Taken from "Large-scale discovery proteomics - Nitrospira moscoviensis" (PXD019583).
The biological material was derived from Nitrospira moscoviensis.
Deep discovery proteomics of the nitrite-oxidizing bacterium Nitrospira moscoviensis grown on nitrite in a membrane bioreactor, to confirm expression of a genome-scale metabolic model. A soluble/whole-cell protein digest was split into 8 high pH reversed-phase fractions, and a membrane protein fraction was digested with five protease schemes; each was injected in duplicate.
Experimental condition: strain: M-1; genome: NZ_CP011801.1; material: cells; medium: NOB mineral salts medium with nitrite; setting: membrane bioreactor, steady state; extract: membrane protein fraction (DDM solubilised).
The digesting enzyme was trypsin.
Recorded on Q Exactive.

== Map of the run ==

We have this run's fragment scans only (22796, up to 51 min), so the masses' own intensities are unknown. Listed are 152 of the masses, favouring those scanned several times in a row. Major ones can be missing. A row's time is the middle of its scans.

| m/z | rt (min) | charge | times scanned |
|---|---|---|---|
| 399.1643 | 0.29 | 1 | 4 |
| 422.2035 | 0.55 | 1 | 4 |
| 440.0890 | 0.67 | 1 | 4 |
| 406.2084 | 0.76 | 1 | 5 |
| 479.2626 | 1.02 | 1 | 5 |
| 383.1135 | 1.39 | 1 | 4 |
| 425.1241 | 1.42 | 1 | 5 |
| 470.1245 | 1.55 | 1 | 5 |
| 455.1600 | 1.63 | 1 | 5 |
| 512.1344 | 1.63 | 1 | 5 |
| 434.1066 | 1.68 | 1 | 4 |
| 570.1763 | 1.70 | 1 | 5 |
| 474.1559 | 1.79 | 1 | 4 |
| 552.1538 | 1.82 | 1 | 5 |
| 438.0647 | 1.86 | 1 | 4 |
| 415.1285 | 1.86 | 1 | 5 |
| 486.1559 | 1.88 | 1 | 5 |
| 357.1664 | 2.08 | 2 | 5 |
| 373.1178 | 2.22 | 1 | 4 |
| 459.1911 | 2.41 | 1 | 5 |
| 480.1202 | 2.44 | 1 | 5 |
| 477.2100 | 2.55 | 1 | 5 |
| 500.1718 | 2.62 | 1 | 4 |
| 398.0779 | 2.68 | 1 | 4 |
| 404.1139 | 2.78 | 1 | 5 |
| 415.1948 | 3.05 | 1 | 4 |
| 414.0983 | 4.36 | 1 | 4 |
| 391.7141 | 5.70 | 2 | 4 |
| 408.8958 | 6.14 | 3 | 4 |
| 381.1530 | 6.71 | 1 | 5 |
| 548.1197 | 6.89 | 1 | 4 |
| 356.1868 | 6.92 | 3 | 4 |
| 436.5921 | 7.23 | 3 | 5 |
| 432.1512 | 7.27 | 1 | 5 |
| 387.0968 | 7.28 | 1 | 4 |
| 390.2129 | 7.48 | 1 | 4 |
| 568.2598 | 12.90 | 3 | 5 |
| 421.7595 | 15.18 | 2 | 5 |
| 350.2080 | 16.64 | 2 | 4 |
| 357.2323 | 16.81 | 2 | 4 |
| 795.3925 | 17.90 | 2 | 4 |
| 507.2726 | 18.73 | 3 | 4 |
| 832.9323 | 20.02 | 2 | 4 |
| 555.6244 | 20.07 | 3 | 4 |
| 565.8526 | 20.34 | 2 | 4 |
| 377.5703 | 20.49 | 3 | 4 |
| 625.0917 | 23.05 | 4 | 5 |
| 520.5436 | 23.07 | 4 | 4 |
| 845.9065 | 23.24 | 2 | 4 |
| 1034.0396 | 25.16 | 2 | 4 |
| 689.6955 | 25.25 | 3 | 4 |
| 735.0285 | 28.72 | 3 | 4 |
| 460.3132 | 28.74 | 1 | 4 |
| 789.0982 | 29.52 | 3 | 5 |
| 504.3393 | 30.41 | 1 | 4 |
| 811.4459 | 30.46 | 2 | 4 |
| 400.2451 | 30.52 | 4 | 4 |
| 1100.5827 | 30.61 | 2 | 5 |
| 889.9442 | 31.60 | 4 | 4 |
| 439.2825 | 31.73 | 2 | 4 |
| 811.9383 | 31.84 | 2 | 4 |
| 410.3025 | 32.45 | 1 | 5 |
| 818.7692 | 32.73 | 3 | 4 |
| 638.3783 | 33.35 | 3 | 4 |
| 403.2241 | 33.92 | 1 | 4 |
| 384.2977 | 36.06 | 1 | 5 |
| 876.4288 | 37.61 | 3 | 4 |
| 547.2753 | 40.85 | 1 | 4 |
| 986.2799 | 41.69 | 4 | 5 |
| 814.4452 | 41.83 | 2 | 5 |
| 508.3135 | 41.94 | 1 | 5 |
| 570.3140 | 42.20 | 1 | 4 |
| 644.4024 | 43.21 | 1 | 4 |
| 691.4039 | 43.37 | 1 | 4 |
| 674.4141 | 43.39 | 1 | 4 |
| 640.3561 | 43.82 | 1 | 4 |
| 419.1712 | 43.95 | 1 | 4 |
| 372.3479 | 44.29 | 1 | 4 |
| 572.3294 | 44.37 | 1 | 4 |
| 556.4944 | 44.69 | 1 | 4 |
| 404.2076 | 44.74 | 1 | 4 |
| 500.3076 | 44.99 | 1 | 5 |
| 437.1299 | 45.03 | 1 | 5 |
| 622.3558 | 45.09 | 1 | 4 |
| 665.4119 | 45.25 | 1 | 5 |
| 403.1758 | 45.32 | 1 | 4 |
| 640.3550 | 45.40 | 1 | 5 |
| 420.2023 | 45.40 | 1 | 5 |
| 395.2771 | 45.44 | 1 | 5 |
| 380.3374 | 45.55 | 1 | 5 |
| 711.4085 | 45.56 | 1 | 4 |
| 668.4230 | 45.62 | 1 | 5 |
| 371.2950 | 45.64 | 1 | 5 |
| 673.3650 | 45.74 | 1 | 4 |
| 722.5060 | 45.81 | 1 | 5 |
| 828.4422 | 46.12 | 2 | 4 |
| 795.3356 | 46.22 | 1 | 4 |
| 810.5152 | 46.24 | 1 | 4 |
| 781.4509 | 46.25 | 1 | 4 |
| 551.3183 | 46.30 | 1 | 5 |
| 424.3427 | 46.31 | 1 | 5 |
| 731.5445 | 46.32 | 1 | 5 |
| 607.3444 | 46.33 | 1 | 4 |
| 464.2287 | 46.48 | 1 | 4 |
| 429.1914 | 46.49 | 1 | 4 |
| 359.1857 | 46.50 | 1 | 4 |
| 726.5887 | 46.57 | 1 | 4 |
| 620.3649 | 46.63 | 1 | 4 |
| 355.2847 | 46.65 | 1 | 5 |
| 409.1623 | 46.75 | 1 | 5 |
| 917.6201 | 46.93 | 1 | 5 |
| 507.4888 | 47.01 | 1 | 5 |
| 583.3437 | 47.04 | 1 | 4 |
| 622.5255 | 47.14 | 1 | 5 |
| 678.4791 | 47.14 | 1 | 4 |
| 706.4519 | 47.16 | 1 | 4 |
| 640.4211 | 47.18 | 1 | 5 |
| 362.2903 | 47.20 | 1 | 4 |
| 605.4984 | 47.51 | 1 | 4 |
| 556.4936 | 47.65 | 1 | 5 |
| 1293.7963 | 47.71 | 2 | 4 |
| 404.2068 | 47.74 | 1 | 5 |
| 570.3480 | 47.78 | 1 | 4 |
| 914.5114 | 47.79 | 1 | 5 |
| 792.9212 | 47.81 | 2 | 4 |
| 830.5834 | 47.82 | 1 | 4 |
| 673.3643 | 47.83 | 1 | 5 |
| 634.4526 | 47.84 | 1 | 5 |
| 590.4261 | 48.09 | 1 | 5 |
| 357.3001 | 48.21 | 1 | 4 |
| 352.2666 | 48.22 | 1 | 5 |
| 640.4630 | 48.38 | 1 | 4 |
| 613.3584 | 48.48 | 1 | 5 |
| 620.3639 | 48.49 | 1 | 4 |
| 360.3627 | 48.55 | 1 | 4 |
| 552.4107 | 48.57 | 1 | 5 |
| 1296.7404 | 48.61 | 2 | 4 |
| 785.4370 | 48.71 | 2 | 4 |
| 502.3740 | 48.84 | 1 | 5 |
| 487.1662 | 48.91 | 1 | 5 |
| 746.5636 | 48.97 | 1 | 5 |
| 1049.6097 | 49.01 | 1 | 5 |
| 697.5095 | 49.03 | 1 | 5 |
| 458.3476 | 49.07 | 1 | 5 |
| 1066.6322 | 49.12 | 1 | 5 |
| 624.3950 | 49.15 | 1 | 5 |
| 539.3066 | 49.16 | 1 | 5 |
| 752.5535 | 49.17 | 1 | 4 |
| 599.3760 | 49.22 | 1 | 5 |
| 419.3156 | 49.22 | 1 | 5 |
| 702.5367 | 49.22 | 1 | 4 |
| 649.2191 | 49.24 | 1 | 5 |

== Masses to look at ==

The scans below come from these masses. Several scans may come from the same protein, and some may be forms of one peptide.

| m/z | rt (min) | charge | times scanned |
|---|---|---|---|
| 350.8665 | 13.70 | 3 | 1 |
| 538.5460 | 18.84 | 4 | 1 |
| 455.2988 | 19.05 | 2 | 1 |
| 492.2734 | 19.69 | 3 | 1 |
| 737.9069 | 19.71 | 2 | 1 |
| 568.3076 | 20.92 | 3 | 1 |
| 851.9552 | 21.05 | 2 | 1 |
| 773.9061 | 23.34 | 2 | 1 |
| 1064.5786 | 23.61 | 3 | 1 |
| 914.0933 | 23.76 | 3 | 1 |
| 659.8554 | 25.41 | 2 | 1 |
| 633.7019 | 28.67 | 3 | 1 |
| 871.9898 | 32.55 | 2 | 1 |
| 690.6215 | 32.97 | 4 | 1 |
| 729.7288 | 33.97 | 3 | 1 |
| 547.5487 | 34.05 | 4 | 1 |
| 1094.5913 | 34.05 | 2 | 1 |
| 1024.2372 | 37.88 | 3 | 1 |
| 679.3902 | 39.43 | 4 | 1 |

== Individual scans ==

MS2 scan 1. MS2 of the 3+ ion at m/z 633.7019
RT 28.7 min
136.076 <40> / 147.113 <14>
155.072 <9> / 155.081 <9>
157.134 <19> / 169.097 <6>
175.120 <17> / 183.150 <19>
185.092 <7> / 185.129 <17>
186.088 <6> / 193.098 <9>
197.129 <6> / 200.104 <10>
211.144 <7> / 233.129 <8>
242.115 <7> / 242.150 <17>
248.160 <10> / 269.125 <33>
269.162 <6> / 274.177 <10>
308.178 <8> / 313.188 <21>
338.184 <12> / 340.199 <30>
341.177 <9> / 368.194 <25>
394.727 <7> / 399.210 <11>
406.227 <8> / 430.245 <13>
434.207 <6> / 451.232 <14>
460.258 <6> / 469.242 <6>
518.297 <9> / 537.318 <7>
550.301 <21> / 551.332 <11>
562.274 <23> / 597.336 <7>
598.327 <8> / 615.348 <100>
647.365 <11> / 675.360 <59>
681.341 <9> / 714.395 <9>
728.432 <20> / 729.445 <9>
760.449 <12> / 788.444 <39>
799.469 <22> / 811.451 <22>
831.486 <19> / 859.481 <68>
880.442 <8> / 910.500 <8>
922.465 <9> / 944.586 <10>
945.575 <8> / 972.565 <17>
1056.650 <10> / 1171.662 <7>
Assignment: RNQYLIALQALPGNVTK (confident, 99%)
Source protein: Lipoprotein (NITMOv2_3711, A0A0K2GGL1)
Peaks accounted for:
| m/z | ion |
|---|---|
| 615.348 | y6 |
| 859.481 | b7 |
| 675.360 | b5 |
| 136.076 | Y immonium |
| 788.444 | b6 |
| 269.125 | int(PGN) |
| 368.194 | int(PGNV) |
| 562.274 | b4 |
| 799.469 | y8 |
| 313.188 | int(ALQ) |
| 728.432 | y7 |
| 831.486 | a7 |
| 157.134 | int(IA-CO) |
| 183.150 | int(LP-CO) |
| 972.565 | b8 |
| 242.150 | int(LQ) |
| 185.129 | int(IA) |
| 147.113 | y1 |
| 430.245 | b7++ |
| 338.184 | b5++ |
| 760.449 | a6 |
| 647.365 | a5 |
| 399.210 | b3 |
| 200.104 | int(QA) |
| 248.160 | y2 |
| 518.297 | y5 |
| 155.081 | int(PG) |
| 910.500 | y9-NH3 |
| 598.327 | y6-NH3 |
| 308.178 | y6++ |
| 394.727 | b6++ |
| 597.336 | y6-H2O |
| 1171.662 | b10 |
| 211.144 | int(LP) |
| 469.242 | int(PGNVT) |

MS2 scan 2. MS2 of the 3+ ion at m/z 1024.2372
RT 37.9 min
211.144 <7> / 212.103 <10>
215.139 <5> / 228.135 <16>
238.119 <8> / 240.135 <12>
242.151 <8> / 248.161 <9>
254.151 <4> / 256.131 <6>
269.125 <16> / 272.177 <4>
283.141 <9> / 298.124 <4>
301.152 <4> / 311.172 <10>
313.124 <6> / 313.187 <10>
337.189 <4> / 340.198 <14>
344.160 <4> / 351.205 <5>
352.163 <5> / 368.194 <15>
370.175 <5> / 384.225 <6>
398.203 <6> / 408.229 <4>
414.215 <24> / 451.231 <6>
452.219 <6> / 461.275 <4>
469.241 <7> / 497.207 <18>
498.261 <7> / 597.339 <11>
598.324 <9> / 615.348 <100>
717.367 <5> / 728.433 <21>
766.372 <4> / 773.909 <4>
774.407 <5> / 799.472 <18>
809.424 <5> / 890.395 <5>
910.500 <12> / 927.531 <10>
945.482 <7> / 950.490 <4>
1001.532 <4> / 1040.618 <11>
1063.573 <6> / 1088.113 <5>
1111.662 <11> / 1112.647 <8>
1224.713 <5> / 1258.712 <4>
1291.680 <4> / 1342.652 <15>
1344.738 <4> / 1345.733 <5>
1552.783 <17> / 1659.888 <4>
Compared with scan 1, this peptide measures about 1171.61 Da heavier. The peaks in common include scan 1's y2, y6, y7 and y8.
Assignment: VSNPASLEVAGFRNQYLIALQALPGNVTK (fairly confident, 90%)
Source protein: Lipoprotein (NITMOv2_3711, A0A0K2GGL1)
Peaks accounted for:
| m/z | ion |
|---|---|
| 615.348 | y6 |
| 728.433 | y7 |
| 799.472 | y8 |
| 1552.783 | b15-H2O |
| 269.125 | int(PGN) |
| 228.135 | int(VAG) |
| 368.194 | int(PGNV) |
| 910.500 | y9-NH3 |
| 597.339 | y6-H2O |
| 1111.662 | y11 |
| 1040.618 | y10 |
| 927.531 | y9 |
| 313.187 | int(ALQ) |
| 212.103 | int(NP) |
| 283.141 | b3-H2O |
| 598.324 | y6-NH3 |
| 248.161 | y2 |
| 242.151 | int(LQ) |
| 238.119 | int(PAS-H2O) |
| 211.144 | int(LP) |
| 469.241 | b5 |
| 498.261 | int(PASLE) |
| 1063.573 | b20-H2O++ |
| 256.131 | int(PAS) |
| 384.225 | int(ALQA) |
| 398.203 | b4 |
| 451.231 | b5-H2O |
| 452.219 | b5-NH3 |
| 370.175 | int(SNPA) |
| 301.152 | b3 |
| 461.275 | y4 |
| 950.490 | b10-H2O |

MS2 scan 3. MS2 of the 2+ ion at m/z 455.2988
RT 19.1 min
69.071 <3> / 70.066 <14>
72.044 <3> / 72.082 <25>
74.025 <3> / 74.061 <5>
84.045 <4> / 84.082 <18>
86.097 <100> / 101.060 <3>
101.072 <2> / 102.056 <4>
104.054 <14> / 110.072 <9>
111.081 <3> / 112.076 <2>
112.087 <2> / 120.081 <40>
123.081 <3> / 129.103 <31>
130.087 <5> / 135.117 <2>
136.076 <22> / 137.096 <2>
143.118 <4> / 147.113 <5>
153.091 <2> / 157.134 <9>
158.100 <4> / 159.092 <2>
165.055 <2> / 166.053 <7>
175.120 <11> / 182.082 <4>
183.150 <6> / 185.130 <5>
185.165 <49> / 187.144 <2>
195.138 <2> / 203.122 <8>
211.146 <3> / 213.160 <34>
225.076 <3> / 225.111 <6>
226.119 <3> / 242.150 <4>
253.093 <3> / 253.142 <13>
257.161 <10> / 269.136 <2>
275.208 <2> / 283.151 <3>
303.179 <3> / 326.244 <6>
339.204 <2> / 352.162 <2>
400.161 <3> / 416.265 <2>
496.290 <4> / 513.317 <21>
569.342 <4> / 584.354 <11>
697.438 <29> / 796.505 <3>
Assignment: IVLAPIGAR (confident, 99%)
Source protein: Uncharacterized protein (NITMOv2_1145, A0A0K2G9C9)
Peaks accounted for:
| m/z | ion |
|---|---|
| 86.097 | L/I immonium |
| 185.165 | a2 |
| 213.160 | b2 |
| 697.438 | y7 |
| 72.082 | V immonium |
| 513.317 | y5 |
| 70.066 | P immonium |
| 175.120 | y1 |
| 584.354 | y6 |
| 257.161 | y5++ |
| 157.134 | int(LA-CO) |
| 326.244 | b3 |
| 183.150 | int(PI-CO) |
| 185.130 | int(LA) |
| 496.290 | y5-NH3 |
| 242.150 | int(IGA) |
| 211.146 | int(PI) |
| 303.179 | y3 |
| 796.505 | y8 |
| 416.265 | y4 |
| 339.204 | int(APIG) |
| 112.087 | R-NH3 immonium |

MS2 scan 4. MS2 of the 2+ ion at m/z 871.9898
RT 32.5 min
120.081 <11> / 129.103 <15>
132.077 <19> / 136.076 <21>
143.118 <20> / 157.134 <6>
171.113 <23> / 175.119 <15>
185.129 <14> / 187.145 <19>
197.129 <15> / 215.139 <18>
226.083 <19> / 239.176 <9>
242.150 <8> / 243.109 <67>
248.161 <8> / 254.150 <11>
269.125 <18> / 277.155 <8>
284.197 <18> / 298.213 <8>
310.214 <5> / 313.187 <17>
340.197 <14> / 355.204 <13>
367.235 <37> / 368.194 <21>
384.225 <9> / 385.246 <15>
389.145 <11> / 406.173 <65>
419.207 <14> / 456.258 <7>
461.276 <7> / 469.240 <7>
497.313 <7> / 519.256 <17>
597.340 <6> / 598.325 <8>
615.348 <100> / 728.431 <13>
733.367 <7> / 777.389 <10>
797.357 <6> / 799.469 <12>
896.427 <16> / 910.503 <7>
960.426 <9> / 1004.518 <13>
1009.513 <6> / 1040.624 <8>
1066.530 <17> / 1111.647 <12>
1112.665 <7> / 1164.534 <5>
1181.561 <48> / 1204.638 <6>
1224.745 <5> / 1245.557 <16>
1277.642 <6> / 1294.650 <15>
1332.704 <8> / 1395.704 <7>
Against scan 1, this peptide measures about 156.12 Da lighter. The peaks in common include scan 1's y2, y6, y7 and y8.
Assignment: NQYLIALQALPGNVTK (fairly confident, 90%)
Source protein: Lipoprotein (NITMOv2_3711, A0A0K2GGL1)
Peaks accounted for:
| m/z | ion |
|---|---|
| 615.348 | y6 |
| 243.109 | b2 |
| 406.173 | b3 |
| 368.194 | int(PGNV) |
| 136.076 | Y immonium |
| 226.083 | b2-NH3 |
| 269.125 | int(PGN) |
| 519.256 | b4 |
| 313.187 | int(ALQ) |
| 129.103 | y1-H2O |
| 728.431 | y7 |
| 799.469 | y8 |
| 1111.647 | y11 |
| 389.145 | b3-NH3 |
| 384.225 | int(ALQA) |
| 298.213 | int(LIA) |
| 248.161 | y2 |
| 598.325 | y6-NH3 |
| 910.503 | y9-NH3 |
| 461.276 | y4 |
| 469.240 | int(PGNVT) |
| 597.340 | y6-H2O |

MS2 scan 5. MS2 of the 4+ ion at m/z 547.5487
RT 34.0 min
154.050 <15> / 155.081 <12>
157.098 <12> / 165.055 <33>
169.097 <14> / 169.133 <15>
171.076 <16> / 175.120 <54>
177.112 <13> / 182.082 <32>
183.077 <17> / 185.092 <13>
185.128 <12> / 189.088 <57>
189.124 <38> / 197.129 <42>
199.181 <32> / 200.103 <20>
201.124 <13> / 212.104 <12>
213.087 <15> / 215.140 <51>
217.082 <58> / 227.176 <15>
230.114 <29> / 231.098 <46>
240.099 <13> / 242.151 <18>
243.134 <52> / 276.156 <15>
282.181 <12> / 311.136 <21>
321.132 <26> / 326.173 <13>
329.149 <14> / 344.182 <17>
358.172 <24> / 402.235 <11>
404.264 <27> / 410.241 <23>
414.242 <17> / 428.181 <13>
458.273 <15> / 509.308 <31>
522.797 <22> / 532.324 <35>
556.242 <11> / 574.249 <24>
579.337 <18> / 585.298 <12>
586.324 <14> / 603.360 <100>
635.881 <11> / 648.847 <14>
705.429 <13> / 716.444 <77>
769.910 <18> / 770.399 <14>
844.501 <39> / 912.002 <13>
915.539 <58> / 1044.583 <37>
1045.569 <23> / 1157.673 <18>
Assignment: SETQQLTELLEAQLAQTKR (confident, 99%)
Source protein: Lipoprotein (NITMOv2_3711, A0A0K2GGL1)
Peaks accounted for:
| m/z | ion |
|---|---|
| 603.360 | y5 |
| 716.444 | y6 |
| 915.539 | y8 |
| 217.082 | b2 |
| 189.088 | a2 |
| 175.120 | y1 |
| 243.134 | int(EL) |
| 215.140 | int(LT) |
| 231.098 | int(ET) |
| 197.129 | int(LT-H2O) |
| 844.501 | y7 |
| 1044.583 | y9 |
| 532.324 | y4 |
| 199.181 | int(LL-CO) |
| 230.114 | int(TQ) |
| 404.264 | y3 |
| 358.172 | int(TQQ) |
| 574.249 | b5 |
| 522.797 | y9++ |
| 311.136 | int(EAQ-H2O) |
| 200.103 | int(AQ) |
| 579.337 | y10++ |
| 1157.673 | y10 |
| 242.151 | int(QL) |
| 414.242 | y7-NH3++ |
| 344.182 | int(LTE) |
| 227.176 | int(LL) |
| 213.087 | int(ET-H2O) |
| 458.273 | y8++ |
| 329.149 | int(EAQ) |
| 428.181 | b4-H2O |
| 326.173 | int(LTE-H2O) |
| 185.128 | int(LA) |
| 212.104 | int(TQ-H2O) |
| 635.881 | y11++ |
| 556.242 | b5-H2O |

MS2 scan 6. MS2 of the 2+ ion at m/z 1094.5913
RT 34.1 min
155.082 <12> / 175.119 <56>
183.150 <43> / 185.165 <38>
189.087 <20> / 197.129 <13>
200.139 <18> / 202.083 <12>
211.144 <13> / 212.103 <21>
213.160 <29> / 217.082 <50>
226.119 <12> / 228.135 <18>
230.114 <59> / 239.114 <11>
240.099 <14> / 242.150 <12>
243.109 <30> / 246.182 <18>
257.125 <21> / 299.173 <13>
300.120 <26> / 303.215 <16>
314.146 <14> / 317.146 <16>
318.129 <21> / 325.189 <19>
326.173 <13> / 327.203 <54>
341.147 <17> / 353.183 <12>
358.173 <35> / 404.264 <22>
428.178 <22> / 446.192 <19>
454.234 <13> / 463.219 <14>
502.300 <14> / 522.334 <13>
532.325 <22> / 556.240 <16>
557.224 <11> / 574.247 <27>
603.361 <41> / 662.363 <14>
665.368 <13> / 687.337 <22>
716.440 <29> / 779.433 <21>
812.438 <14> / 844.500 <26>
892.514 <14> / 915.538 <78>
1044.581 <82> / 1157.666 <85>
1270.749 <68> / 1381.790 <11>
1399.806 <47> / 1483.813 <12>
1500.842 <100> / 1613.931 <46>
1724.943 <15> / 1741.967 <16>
Assignment: SETQQLTELLEAQLAQTKR with an M+1 precursor (confident, 99%)
Source protein: Lipoprotein (NITMOv2_3711, A0A0K2GGL1)
Peaks accounted for:
| m/z | ion |
|---|---|
| 1500.842 | y13 |
| 1157.666 | y10 |
| 1044.581 | y9 |
| 915.538 | y8 |
| 1270.749 | y11 |
| 230.114 | int(TQ) |
| 175.119 | y1 |
| 217.082 | b2 |
| 1399.806 | y12 |
| 1613.931 | y14 |
| 603.361 | y5 |
| 358.173 | int(TQQ) |
| 716.440 | y6 |
| 574.247 | b5 |
| 300.120 | b3-H2O |
| 844.500 | y7 |
| 687.337 | b6 |
| 532.325 | y4 |
| 404.264 | y3 |
| 428.178 | b4-H2O |
| 212.103 | int(TQ-H2O) |
| 257.125 | int(QQ) |
| 318.129 | b3 |
| 189.087 | a2 |
| 446.192 | b4 |
| 556.240 | b5-H2O |
| 1741.967 | y15 |
| 303.215 | y2 |
| 1724.943 | y15-NH3 |
| 1483.813 | y13-NH3 |
| 242.150 | int(QL) |
| 1381.790 | y12-H2O |
| 557.224 | b5-NH3 |

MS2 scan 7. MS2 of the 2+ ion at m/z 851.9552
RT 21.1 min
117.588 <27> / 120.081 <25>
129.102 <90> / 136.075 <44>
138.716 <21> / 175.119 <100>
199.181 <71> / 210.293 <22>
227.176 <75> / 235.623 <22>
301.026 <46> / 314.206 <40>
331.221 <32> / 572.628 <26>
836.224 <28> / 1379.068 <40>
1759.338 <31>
Assignment: ILSVSAEETAEIERR (fairly confident, 90%)
Source protein: Lipoprotein (NITMOv2_3711, A0A0K2GGL1)
Peaks accounted for:
| m/z | ion |
|---|---|
| 175.119 | y1 |
| 227.176 | b2 |
| 199.181 | a2 |
| 314.206 | b3 |
| 331.221 | y2 |

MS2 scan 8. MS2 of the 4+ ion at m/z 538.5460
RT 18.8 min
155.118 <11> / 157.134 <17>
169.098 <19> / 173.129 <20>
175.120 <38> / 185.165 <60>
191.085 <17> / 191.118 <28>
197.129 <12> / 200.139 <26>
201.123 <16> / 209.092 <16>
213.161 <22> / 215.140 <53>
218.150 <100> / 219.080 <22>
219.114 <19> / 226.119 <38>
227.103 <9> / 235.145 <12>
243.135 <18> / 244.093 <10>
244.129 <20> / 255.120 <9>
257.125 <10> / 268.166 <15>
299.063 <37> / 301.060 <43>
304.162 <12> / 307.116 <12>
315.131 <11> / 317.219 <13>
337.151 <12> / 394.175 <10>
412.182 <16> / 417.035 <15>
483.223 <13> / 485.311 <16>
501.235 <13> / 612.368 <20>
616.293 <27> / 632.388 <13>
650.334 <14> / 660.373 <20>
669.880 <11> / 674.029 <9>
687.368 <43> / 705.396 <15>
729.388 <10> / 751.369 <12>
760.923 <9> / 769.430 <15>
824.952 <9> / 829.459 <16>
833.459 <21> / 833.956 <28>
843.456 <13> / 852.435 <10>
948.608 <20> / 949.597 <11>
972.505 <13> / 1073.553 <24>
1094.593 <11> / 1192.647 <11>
Assignment: IEDKGAQADQFPRPLPAVAK (confident, 99%)
Source protein: Lipoprotein (NITMOv2_3711, A0A0K2GGL1)
Peaks accounted for:
| m/z | ion |
|---|---|
| 218.150 | y2 |
| 215.140 | a2 |
| 833.956 | y16++ isotope |
| 200.139 | y2-H2O |
| 833.459 | y16++ |
| 612.368 | y11++ |
| 948.608 | y9 |
| 243.135 | b2 |
| 201.123 | y2-NH3 |
| 485.311 | y5 |
| 769.430 | y14++ |
| 705.396 | y13++ |
| 268.166 | int(PAV) |
| 632.388 | int(PRPLPA) |
| 317.219 | y3 |
| 669.880 | y12++ |
| 315.131 | int(QAD) |
| 257.125 | int(GAQ) |
| 760.923 | y14-NH3++ |
| 824.952 | y16-NH3++ |

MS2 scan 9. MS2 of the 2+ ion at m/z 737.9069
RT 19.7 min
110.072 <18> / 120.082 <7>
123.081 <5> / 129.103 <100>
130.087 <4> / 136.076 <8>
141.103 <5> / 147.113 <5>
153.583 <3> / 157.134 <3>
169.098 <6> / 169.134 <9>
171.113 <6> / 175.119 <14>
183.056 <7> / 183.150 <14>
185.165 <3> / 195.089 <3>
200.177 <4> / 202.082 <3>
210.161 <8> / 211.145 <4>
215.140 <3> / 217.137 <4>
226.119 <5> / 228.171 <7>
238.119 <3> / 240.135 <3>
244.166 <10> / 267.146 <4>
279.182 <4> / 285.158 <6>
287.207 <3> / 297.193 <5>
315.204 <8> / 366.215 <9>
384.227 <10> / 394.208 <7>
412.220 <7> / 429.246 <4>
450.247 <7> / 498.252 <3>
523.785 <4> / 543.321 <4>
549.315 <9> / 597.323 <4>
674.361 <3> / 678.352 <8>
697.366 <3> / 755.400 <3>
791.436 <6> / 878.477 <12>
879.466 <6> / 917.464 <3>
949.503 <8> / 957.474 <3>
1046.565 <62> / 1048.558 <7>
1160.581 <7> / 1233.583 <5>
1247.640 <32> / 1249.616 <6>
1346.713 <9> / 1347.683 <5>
Assignment: KVSNPASLEVAGFR (confident, 99%)
Source protein: Lipoprotein (NITMOv2_3711, A0A0K2GGL1)
Peaks accounted for:
| m/z | ion |
|---|---|
| 1046.565 | y10 |
| 1247.640 | y12 |
| 175.119 | y1 |
| 878.477 | y8 |
| 549.315 | y5 |
| 1346.713 | y13 |
| 949.503 | y9 |
| 210.161 | b2-H2O |
| 315.204 | b3 |
| 678.352 | y6 |
| 120.082 | F immonium |
| 412.220 | b4-NH3 |
| 228.171 | b2 |
| 450.247 | y4 |
| 169.098 | int(PA) |
| 791.436 | y7 |
| 171.113 | int(VA) |
| 141.103 | int(PA-CO) |
| 297.193 | b3-H2O |
| 429.246 | b4 |
| 211.145 | b2-NH3 |
| 200.177 | a2 |
| 597.323 | int(PASLEV) |
| 523.785 | y10++ |
| 202.082 | int(SN) |
| 287.207 | a3 |

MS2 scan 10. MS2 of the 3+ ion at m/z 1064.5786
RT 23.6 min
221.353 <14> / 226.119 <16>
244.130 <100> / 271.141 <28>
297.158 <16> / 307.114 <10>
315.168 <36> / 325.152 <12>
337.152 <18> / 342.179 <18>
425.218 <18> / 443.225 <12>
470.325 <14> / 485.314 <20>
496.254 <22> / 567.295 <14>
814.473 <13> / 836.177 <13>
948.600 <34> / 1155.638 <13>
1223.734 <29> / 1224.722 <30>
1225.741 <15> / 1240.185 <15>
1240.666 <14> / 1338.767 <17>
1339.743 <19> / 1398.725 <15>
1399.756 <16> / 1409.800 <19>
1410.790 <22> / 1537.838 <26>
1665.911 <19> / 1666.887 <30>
Assignment: TAAAQAAQSLKIEDKGAQADQFPRPLPAVAK (fairly confident, 90%)
Source protein: Lipoprotein (NITMOv2_3711, A0A0K2GGL1)
Peaks accounted for:
| m/z | ion |
|---|---|
| 244.130 | b3 |
| 315.168 | b4 |
| 948.600 | y9 |
| 1223.734 | y11 |
| 271.141 | int(AAQ) |
| 1537.838 | y14 |
| 496.254 | b6-H2O |
| 485.314 | y5 |
| 1409.800 | y13 |
| 1665.911 | y16 |
| 1339.743 | y25++ |
| 425.218 | b5-H2O |
| 342.179 | int(AAAQ) |
| 1338.767 | y12 |
| 297.158 | b4-H2O |
| 226.119 | b3-H2O |
| 1398.725 | b14 |
| 1240.185 | y23++ |
| 567.295 | b7-H2O |
| 443.225 | b5 |

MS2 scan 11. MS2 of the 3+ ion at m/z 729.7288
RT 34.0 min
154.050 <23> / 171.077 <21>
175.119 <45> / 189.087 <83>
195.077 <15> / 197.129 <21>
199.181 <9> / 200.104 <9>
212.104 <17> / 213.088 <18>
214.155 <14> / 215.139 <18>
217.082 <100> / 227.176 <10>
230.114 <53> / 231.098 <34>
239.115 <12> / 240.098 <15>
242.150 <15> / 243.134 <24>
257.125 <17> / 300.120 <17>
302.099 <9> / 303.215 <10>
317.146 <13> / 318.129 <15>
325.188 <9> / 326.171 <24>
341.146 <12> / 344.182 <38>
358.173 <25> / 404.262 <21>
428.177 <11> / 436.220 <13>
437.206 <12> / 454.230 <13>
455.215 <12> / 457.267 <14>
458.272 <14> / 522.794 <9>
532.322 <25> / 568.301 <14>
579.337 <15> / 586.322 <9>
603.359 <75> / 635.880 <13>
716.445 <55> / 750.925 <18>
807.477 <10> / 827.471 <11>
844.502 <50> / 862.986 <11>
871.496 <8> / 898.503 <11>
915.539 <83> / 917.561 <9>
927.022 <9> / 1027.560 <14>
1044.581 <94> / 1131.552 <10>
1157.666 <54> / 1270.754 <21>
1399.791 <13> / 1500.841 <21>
The same neutral mass as scan 5, in a different charge state and at about the same time. Recurring here: that scan's y7, y8, y8++, y9, y9++, y10, y10++ and y11++.
Assignment: SETQQLTELLEAQLAQTKR (confident, 99%)
Source protein: Lipoprotein (NITMOv2_3711, A0A0K2GGL1)
Peaks accounted for:
| m/z | ion |
|---|---|
| 217.082 | b2 |
| 1044.581 | y9 |
| 189.087 | a2 |
| 915.539 | y8 |
| 603.359 | y5 |
| 716.445 | y6 |
| 1157.666 | y10 |
| 230.114 | int(TQ) |
| 844.502 | y7 |
| 175.119 | y1 |
| 344.182 | int(LTE) |
| 231.098 | int(ET) |
| 532.322 | y4 |
| 358.173 | int(TQQ) |
| 326.171 | int(LTE-H2O) |
| 243.134 | int(EL) |
| 1270.754 | y11 |
| 404.262 | y3 |
| 1500.841 | y13 |
| 197.129 | int(LT-H2O) |
| 750.925 | y13++ |
| 213.088 | int(ET-H2O) |
| 215.139 | int(LT) |
| 212.104 | int(TQ-H2O) |
| 257.125 | int(QQ) |
| 300.120 | b3-H2O |
| 579.337 | y10++ |
| 318.129 | b3 |
| 242.150 | int(QL) |
| 458.272 | y8++ |
| 1027.560 | y9-NH3 |
| 457.267 | int(LTEL) |
| 214.155 | int(QL-CO) |
| 635.880 | y11++ |
| 1399.791 | y12 |
| 862.986 | y15-NH3++ |
| 428.177 | b4-H2O |
| 827.471 | y7-NH3 |
| 303.215 | y2 |
| 227.176 | int(LL) |
| 199.181 | int(LL-CO) |
| 522.794 | y9++ |
| 200.104 | int(AQ) |
| 871.496 | y15++ |

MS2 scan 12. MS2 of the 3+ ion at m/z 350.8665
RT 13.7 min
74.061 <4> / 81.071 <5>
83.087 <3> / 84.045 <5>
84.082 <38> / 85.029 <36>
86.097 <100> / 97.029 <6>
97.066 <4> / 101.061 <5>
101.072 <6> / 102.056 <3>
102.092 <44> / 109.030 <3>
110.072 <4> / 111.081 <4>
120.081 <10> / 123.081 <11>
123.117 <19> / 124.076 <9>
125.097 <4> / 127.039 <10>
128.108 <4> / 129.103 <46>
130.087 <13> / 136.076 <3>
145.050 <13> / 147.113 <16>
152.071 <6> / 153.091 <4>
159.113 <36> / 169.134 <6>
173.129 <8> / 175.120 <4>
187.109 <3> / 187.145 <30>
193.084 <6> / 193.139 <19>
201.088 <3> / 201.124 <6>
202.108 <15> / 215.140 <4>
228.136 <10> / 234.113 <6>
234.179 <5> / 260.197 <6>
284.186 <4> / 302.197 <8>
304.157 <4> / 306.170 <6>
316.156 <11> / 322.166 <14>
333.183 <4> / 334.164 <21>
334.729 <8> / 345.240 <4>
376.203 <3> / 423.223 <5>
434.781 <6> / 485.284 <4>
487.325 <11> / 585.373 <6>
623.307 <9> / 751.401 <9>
Assignment: LSVKAEFEK (confident, 98%)
Source protein: Lipoprotein (NITMOv2_3711, A0A0K2GGL1)
Peaks accounted for:
| m/z | ion |
|---|---|
| 86.097 | L/I immonium |
| 129.103 | y1-H2O |
| 84.082 | K-NH3 immonium |
| 147.113 | y1 |
| 130.087 | y1-NH3 |
| 120.081 | F immonium |
| 751.401 | y6 |
| 623.307 | y5 |
| 173.129 | a2 |
| 306.170 | b6-NH3++ |
| 201.124 | b2 |
| 84.045 | E-H2O immonium |
| 423.223 | y3 |
| 74.061 | y1++ |
| 102.056 | E immonium |
| 376.203 | y6++ |

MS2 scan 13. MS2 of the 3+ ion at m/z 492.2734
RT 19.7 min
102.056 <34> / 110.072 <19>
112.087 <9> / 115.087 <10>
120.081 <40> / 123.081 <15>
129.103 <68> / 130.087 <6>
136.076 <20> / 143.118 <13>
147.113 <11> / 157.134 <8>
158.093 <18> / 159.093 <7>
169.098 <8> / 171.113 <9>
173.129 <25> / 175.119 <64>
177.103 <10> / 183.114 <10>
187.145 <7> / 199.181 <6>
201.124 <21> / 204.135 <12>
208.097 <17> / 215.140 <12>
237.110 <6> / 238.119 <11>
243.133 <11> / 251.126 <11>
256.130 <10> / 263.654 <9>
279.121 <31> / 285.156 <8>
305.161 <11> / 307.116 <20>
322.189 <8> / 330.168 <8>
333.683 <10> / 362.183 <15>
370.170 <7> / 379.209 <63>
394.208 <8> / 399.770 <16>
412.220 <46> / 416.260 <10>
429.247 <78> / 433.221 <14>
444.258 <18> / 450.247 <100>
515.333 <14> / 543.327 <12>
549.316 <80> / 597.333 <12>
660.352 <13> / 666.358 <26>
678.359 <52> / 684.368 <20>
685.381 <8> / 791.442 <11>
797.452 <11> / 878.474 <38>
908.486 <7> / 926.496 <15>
The same neutral mass as scan 9, at another charge and at about the same time. Shared peaks include that scan's b4, y1, y4, y5, y6, y7 and y8.
Assignment: KVSNPASLEVAGFR (confident, 99%)
Source protein: Lipoprotein (NITMOv2_3711, A0A0K2GGL1)
Peaks accounted for:
| m/z | ion |
|---|---|
| 450.247 | y4 |
| 549.316 | y5 |
| 429.247 | b4 |
| 175.119 | y1 |
| 379.209 | y3 |
| 678.359 | y6 |
| 412.220 | b4-NH3 |
| 120.081 | F immonium |
| 878.474 | y8 |
| 102.056 | E immonium |
| 666.358 | b7-H2O |
| 173.129 | int(SL-CO) |
| 201.124 | int(SL) |
| 684.368 | b7 |
| 158.093 | y1-NH3 |
| 926.496 | b9 |
| 362.183 | y3-NH3 |
| 433.221 | y4-NH3 |
| 660.352 | y6-H2O |
| 143.118 | int(VA-CO) |
| 597.333 | b6 |
| 215.140 | int(LE-CO) |
| 797.452 | b8 |
| 791.442 | y7 |
| 243.133 | int(LE) |
| 238.119 | int(PAS-H2O) |
| 305.161 | y2-NH3 |
| 183.114 | int(SL-H2O) |
| 333.683 | b7-H2O++ |
| 256.130 | int(PAS) |
| 263.654 | b5++ |
| 112.087 | R-NH3 immonium |
| 171.113 | int(VA) |
| 322.189 | y2 |
| 330.168 | int(SLE) |
| 169.098 | int(PA) |
| 370.170 | int(SNPA) |
| 908.486 | b9-H2O |

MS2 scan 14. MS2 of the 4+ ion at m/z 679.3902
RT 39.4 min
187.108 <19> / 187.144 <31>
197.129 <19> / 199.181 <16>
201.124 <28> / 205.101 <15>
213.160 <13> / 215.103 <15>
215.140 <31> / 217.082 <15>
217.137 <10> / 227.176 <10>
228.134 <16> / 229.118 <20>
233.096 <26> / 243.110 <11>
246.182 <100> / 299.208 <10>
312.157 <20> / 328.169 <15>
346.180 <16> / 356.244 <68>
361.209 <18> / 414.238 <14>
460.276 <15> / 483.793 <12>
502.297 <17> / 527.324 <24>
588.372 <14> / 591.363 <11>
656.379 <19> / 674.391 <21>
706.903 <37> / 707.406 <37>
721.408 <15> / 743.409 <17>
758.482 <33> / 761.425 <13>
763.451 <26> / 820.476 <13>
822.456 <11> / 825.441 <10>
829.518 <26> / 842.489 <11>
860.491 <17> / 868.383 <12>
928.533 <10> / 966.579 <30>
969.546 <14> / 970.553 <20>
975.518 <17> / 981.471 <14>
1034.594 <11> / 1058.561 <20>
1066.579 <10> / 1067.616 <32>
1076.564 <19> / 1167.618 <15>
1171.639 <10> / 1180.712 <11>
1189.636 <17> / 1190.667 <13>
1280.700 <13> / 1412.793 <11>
Assignment: GKIDLFSVDTLITMLTHAGLKVDVK (fairly confident, 90%)
Source protein: HTH cro/C1-type domain-containing protein (NITMOv2_2029, A0A0K2GBW7)
Peaks accounted for:
| m/z | ion |
|---|---|
| 246.182 | y2 |
| 707.406 | y13++ isotope |
| 706.903 | y13++ |
| 758.482 | y7 |
| 1067.616 | y10 |
| 187.144 | int(TL-CO) |
| 215.140 | int(TL) |
| 966.579 | y9 |
| 201.124 | int(ID-CO) |
| 829.518 | y8 |
| 763.451 | y14++ |
| 233.096 | int(TM) |
| 527.324 | b5 |
| 674.391 | b6 |
| 229.118 | int(ID) |
| 1058.561 | b10-H2O |
| 656.379 | y12++ |
| 1076.564 | b10 |
| 197.129 | int(TL-H2O) |
| 187.108 | int(SV) |
| 361.209 | y3 |
| 1189.636 | b11 |
| 860.491 | b8 |
| 975.518 | b9 |
| 743.409 | b7-H2O |
| 199.181 | int(LI-CO) |
| 346.180 | int(ITM) |
| 460.276 | y4 |
| 205.101 | int(TM-CO) |
| 217.082 | int(DT) |
| 215.103 | int(VD) |
| 328.169 | int(ITM-H2O) |
| 414.238 | b4 |
| 588.372 | y5 |
| 761.425 | b7 |
| 483.793 | y9++ |
| 842.489 | b8-H2O |
| 1412.793 | y13 |
| 1180.712 | y11 |
| 299.208 | b3 |
| 1171.639 | b11-H2O |
| 227.176 | int(LI) |

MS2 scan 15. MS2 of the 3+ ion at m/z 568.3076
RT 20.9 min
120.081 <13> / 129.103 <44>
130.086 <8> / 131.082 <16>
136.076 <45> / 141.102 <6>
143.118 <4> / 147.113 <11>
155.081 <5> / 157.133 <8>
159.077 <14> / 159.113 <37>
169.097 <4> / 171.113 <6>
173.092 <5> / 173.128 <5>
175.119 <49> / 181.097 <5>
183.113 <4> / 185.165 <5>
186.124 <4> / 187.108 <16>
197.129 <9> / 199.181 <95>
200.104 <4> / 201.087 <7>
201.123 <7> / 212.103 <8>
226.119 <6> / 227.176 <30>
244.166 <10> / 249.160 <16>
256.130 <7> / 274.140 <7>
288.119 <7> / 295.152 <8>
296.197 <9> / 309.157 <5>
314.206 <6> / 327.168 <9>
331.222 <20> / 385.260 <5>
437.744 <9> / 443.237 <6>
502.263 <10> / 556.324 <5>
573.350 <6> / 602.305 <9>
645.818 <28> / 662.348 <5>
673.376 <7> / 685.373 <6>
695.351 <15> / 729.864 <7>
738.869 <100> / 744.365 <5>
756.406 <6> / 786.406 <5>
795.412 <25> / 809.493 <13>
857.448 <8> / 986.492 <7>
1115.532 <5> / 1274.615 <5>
Same neutral mass as scan 7, at another charge and at about the same time. Shared peaks include that scan's b2, b3, y1 and y2.
Assignment: ILSVSAEETAEIERR (confident, 99%)
Source protein: Lipoprotein (NITMOv2_3711, A0A0K2GGL1)
Peaks accounted for:
| m/z | ion |
|---|---|
| 738.869 | y13++ |
| 199.181 | a2 |
| 175.119 | y1 |
| 159.113 | int(SV-CO) |
| 227.176 | b2 |
| 645.818 | y11++ |
| 795.412 | y14++ |
| 331.222 | y2 |
| 187.108 | int(SV) |
| 131.082 | int(SA-CO) |
| 695.351 | y12++ |
| 159.077 | int(SA) |
| 502.263 | y8++ |
| 296.197 | b3-H2O |
| 602.305 | y10++ |
| 437.744 | y7++ |
| 857.448 | y7-NH3 |
| 986.492 | y8-NH3 |
| 201.087 | int(AE) |
| 274.140 | int(SVS) |
| 201.123 | int(LS) |
| 729.864 | y13-H2O++ |
| 288.119 | int(SAE) |
| 256.130 | int(SVS-H2O) |
| 573.350 | y4 |
| 756.406 | y6-NH3 |
| 314.206 | b3 |
| 685.373 | y5-NH3 |
| 443.237 | y3-NH3 |
| 173.128 | int(LS-CO) |
| 173.092 | int(TA) |
| 556.324 | y4-NH3 |
| 786.406 | y14-H2O++ |
| 1115.532 | y9-NH3 |
| 155.081 | int(TA-H2O) |
| 169.097 | int(SV-H2O) |
| 183.113 | int(LS-H2O) |

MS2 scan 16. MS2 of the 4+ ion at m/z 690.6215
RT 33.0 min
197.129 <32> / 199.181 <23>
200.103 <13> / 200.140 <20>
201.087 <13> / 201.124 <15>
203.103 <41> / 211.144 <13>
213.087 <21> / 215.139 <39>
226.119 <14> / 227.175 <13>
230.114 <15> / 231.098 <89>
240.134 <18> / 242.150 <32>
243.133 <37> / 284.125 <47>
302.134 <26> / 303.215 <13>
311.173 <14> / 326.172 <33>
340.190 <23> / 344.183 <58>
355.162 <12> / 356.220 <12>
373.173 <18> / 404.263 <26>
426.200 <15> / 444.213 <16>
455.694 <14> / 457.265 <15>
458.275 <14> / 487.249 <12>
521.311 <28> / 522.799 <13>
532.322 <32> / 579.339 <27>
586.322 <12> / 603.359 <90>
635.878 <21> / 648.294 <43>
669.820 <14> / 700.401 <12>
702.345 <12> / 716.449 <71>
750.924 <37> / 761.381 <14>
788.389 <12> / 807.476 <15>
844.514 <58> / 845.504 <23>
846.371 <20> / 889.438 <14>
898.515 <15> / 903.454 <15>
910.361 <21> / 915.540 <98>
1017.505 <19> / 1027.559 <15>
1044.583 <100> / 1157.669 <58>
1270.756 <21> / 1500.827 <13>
Assignment: ATEAAKSETQQLTELLEAQLAQTKR with an M+1 precursor (fairly confident, 95%)
Source protein: Lipoprotein (NITMOv2_3711, A0A0K2GGL1)
Peaks accounted for:
| m/z | ion |
|---|---|
| 1044.583 | y9 |
| 915.540 | y8 |
| 603.359 | y5 |
| 231.098 | int(TE) |
| 716.449 | y6 |
| 344.183 | int(LTE) |
| 1157.669 | y10 |
| 844.514 | y7 |
| 284.125 | b3-H2O |
| 203.103 | int(TE-CO) |
| 215.139 | int(LT) |
| 243.133 | int(EL) |
| 750.924 | y13++ |
| 326.172 | int(LTE-H2O) |
| 197.129 | int(LT-H2O) |
| 532.322 | y4 |
| 242.150 | int(QL) |
| 579.339 | y10++ |
| 404.263 | y3 |
| 302.134 | b3 |
| 199.181 | int(LL-CO) |
| 635.878 | y11++ |
| 213.087 | int(TE-H2O) |
| 1270.756 | y11 |
| 200.140 | int(AK) |
| 1017.505 | b10 |
| 373.173 | b4 |
| 444.213 | b5 |
| 457.265 | int(LTEL) |
| 230.114 | int(TQ) |
| 1027.559 | y9-NH3 |
| 807.476 | y14++ |
| 898.515 | y8-NH3 |
| 426.200 | b5-H2O |
| 889.438 | b9 |
| 458.275 | y8++ |
| 1500.827 | y13 |
| 522.799 | y9++ |
| 201.087 | int(EA) |
| 227.175 | int(LL) |
| 303.215 | y2 |
| 200.103 | int(AQ) |
| 700.401 | y12++ |
| 356.220 | int(ELL) |
| 788.389 | b8 |
| 355.162 | b4-H2O |

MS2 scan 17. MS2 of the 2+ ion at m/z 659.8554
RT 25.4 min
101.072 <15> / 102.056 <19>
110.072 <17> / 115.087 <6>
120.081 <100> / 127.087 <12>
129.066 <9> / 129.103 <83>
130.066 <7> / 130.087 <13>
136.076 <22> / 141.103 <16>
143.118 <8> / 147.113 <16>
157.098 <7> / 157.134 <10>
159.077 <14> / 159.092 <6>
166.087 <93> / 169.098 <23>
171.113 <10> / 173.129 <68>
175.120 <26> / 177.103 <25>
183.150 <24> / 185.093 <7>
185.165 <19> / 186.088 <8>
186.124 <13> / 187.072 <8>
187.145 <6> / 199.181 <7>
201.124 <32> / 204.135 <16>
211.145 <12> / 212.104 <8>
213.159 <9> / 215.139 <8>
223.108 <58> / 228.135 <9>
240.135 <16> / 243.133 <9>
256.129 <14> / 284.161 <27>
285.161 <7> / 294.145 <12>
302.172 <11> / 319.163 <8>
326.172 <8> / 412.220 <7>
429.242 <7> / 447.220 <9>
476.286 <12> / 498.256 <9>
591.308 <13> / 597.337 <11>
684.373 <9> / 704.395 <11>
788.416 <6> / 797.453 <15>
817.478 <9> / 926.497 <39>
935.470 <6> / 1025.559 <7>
Relative to scan 13, the neutral mass is about 156.10 Da lighter. Recurring here: that scan's b4, b6, b7, b8 and b9. Shifted by that mass: scan 13's y2 to 166.087 (y1 here), y3 to 223.108 (y2 here), y4 to 294.145 (y3 here).
Assignment: KVSNPASLEVAGF (confident, 99%)
Source protein: Lipoprotein (NITMOv2_3711, A0A0K2GGL1)
Peaks accounted for:
| m/z | ion |
|---|---|
| 120.081 | F immonium |
| 166.087 | y1 |
| 223.108 | y2 |
| 926.497 | b9 |
| 102.056 | E immonium |
| 797.453 | b8 |
| 256.129 | int(PAS) |
| 294.145 | y3 |
| 211.145 | b2-NH3 |
| 597.337 | b6 |
| 684.373 | b7 |
| 228.135 | int(VAG) |
| 498.256 | int(PASLE) |
| 1025.559 | b10 |
| 412.220 | b4-NH3 |
| 429.242 | b4 |

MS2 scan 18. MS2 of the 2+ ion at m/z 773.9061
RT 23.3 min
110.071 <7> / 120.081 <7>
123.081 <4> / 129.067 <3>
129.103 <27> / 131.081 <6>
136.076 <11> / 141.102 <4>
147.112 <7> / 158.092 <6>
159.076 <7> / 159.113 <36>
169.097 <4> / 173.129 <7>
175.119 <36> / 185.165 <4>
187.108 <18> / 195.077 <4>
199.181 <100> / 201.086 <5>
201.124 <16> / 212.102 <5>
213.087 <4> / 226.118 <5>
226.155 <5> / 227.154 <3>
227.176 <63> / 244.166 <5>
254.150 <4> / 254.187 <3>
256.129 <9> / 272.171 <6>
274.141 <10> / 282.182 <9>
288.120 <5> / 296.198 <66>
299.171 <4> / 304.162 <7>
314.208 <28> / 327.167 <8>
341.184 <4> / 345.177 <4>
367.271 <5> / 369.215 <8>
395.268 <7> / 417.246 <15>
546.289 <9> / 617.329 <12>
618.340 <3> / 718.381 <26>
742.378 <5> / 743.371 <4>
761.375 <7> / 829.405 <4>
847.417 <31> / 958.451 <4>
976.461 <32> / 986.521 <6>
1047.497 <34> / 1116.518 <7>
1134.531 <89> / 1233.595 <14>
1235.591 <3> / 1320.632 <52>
Against scan 7, the neutral mass is about 156.10 Da lighter. Recurring here: that scan's b2, b3 and y1.
Assignment: ILSVSAEETAEIER (confident, 99%)
Source protein: Lipoprotein (NITMOv2_3711, A0A0K2GGL1)
Peaks accounted for:
| m/z | ion |
|---|---|
| 199.181 | a2 |
| 1134.531 | y10 |
| 296.198 | b3-H2O |
| 227.176 | b2 |
| 1320.632 | y12 |
| 175.119 | y1 |
| 159.113 | int(SV-CO) |
| 1047.497 | y9 |
| 976.461 | y8 |
| 847.417 | y7 |
| 314.208 | b3 |
| 718.381 | y6 |
| 187.108 | int(SV) |
| 201.124 | int(LS) |
| 417.246 | y3 |
| 1233.595 | y11 |
| 617.329 | y5 |
| 274.141 | int(SVS) |
| 546.289 | y4 |
| 256.129 | int(SVS-H2O) |
| 1116.518 | y10-H2O |
| 173.129 | int(LS-CO) |
| 159.076 | int(SA) |
| 304.162 | y2 |
| 395.268 | b4-H2O |
| 131.081 | int(SA-CO) |
| 158.092 | y1-NH3 |
| 288.120 | int(SAE) |
| 201.086 | int(AE) |
| 958.451 | y8-H2O |
| 829.405 | y7-H2O |
| 345.177 | int(SVSA) |
| 169.097 | int(SV-H2O) |

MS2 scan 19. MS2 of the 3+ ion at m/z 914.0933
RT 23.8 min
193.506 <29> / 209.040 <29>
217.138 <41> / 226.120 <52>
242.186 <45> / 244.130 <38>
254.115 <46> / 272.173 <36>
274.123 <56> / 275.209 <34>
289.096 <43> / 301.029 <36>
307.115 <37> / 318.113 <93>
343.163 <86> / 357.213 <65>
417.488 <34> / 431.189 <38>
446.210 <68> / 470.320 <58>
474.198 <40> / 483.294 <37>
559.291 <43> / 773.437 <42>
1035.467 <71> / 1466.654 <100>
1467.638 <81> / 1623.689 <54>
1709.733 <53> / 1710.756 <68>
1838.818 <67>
Assignment: no reliable match

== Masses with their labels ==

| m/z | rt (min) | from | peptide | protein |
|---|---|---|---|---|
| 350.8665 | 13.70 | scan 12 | LSVKAEFEK | Lipoprotein (A0A0K2GGL1) |
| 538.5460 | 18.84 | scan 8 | IEDKGAQADQFPRPLPAVAK | Lipoprotein (A0A0K2GGL1) |
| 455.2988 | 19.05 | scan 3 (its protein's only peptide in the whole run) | IVLAPIGAR | Uncharacterized protein (A0A0K2G9C9) (rests on one peptide) |
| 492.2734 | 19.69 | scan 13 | KVSNPASLEVAGFR | Lipoprotein (A0A0K2GGL1) |
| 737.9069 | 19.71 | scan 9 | KVSNPASLEVAGFR | Lipoprotein (A0A0K2GGL1) |
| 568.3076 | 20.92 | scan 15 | ILSVSAEETAEIERR | Lipoprotein (A0A0K2GGL1) |
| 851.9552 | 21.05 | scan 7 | ILSVSAEETAEIERR | Lipoprotein (A0A0K2GGL1) |
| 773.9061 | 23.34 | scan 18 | ILSVSAEETAEIER | Lipoprotein (A0A0K2GGL1) |
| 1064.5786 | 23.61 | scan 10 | TAAAQAAQSLKIEDKGAQADQFPRPLPAVAK | Lipoprotein (A0A0K2GGL1) |
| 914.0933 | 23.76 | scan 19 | unknown | - |
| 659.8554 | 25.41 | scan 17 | KVSNPASLEVAGF | Lipoprotein (A0A0K2GGL1) |
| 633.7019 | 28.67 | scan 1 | RNQYLIALQALPGNVTK | Lipoprotein (A0A0K2GGL1) |
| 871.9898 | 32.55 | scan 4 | NQYLIALQALPGNVTK | Lipoprotein (A0A0K2GGL1) |
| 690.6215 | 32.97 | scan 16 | ATEAAKSETQQLTELLEAQLAQTKR with an M+1 precursor | Lipoprotein (A0A0K2GGL1) |
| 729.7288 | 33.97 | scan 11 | SETQQLTELLEAQLAQTKR | Lipoprotein (A0A0K2GGL1) |
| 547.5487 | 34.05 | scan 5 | SETQQLTELLEAQLAQTKR | Lipoprotein (A0A0K2GGL1) |
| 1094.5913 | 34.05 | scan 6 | SETQQLTELLEAQLAQTKR with an M+1 precursor | Lipoprotein (A0A0K2GGL1) |
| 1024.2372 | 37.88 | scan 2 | VSNPASLEVAGFRNQYLIALQALPGNVTK | Lipoprotein (A0A0K2GGL1) |
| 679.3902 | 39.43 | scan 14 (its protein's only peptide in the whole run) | GKIDLFSVDTLITMLTHAGLKVDVK | HTH cro/C1-type domain-containing protein (A0A0K2GBW7) (rests on one peptide) |

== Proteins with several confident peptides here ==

- Scans 1, 2, 4, 5, 6, 7, 8, 9, 10, 11, 12, 13, 15, 16, 17 and 18: 12 peptides of Lipoprotein (NITMOv2_3711, A0A0K2GGL1). These scans cover residues 86-110, 118-148, 178-216 and 223-237 of its 252 residues.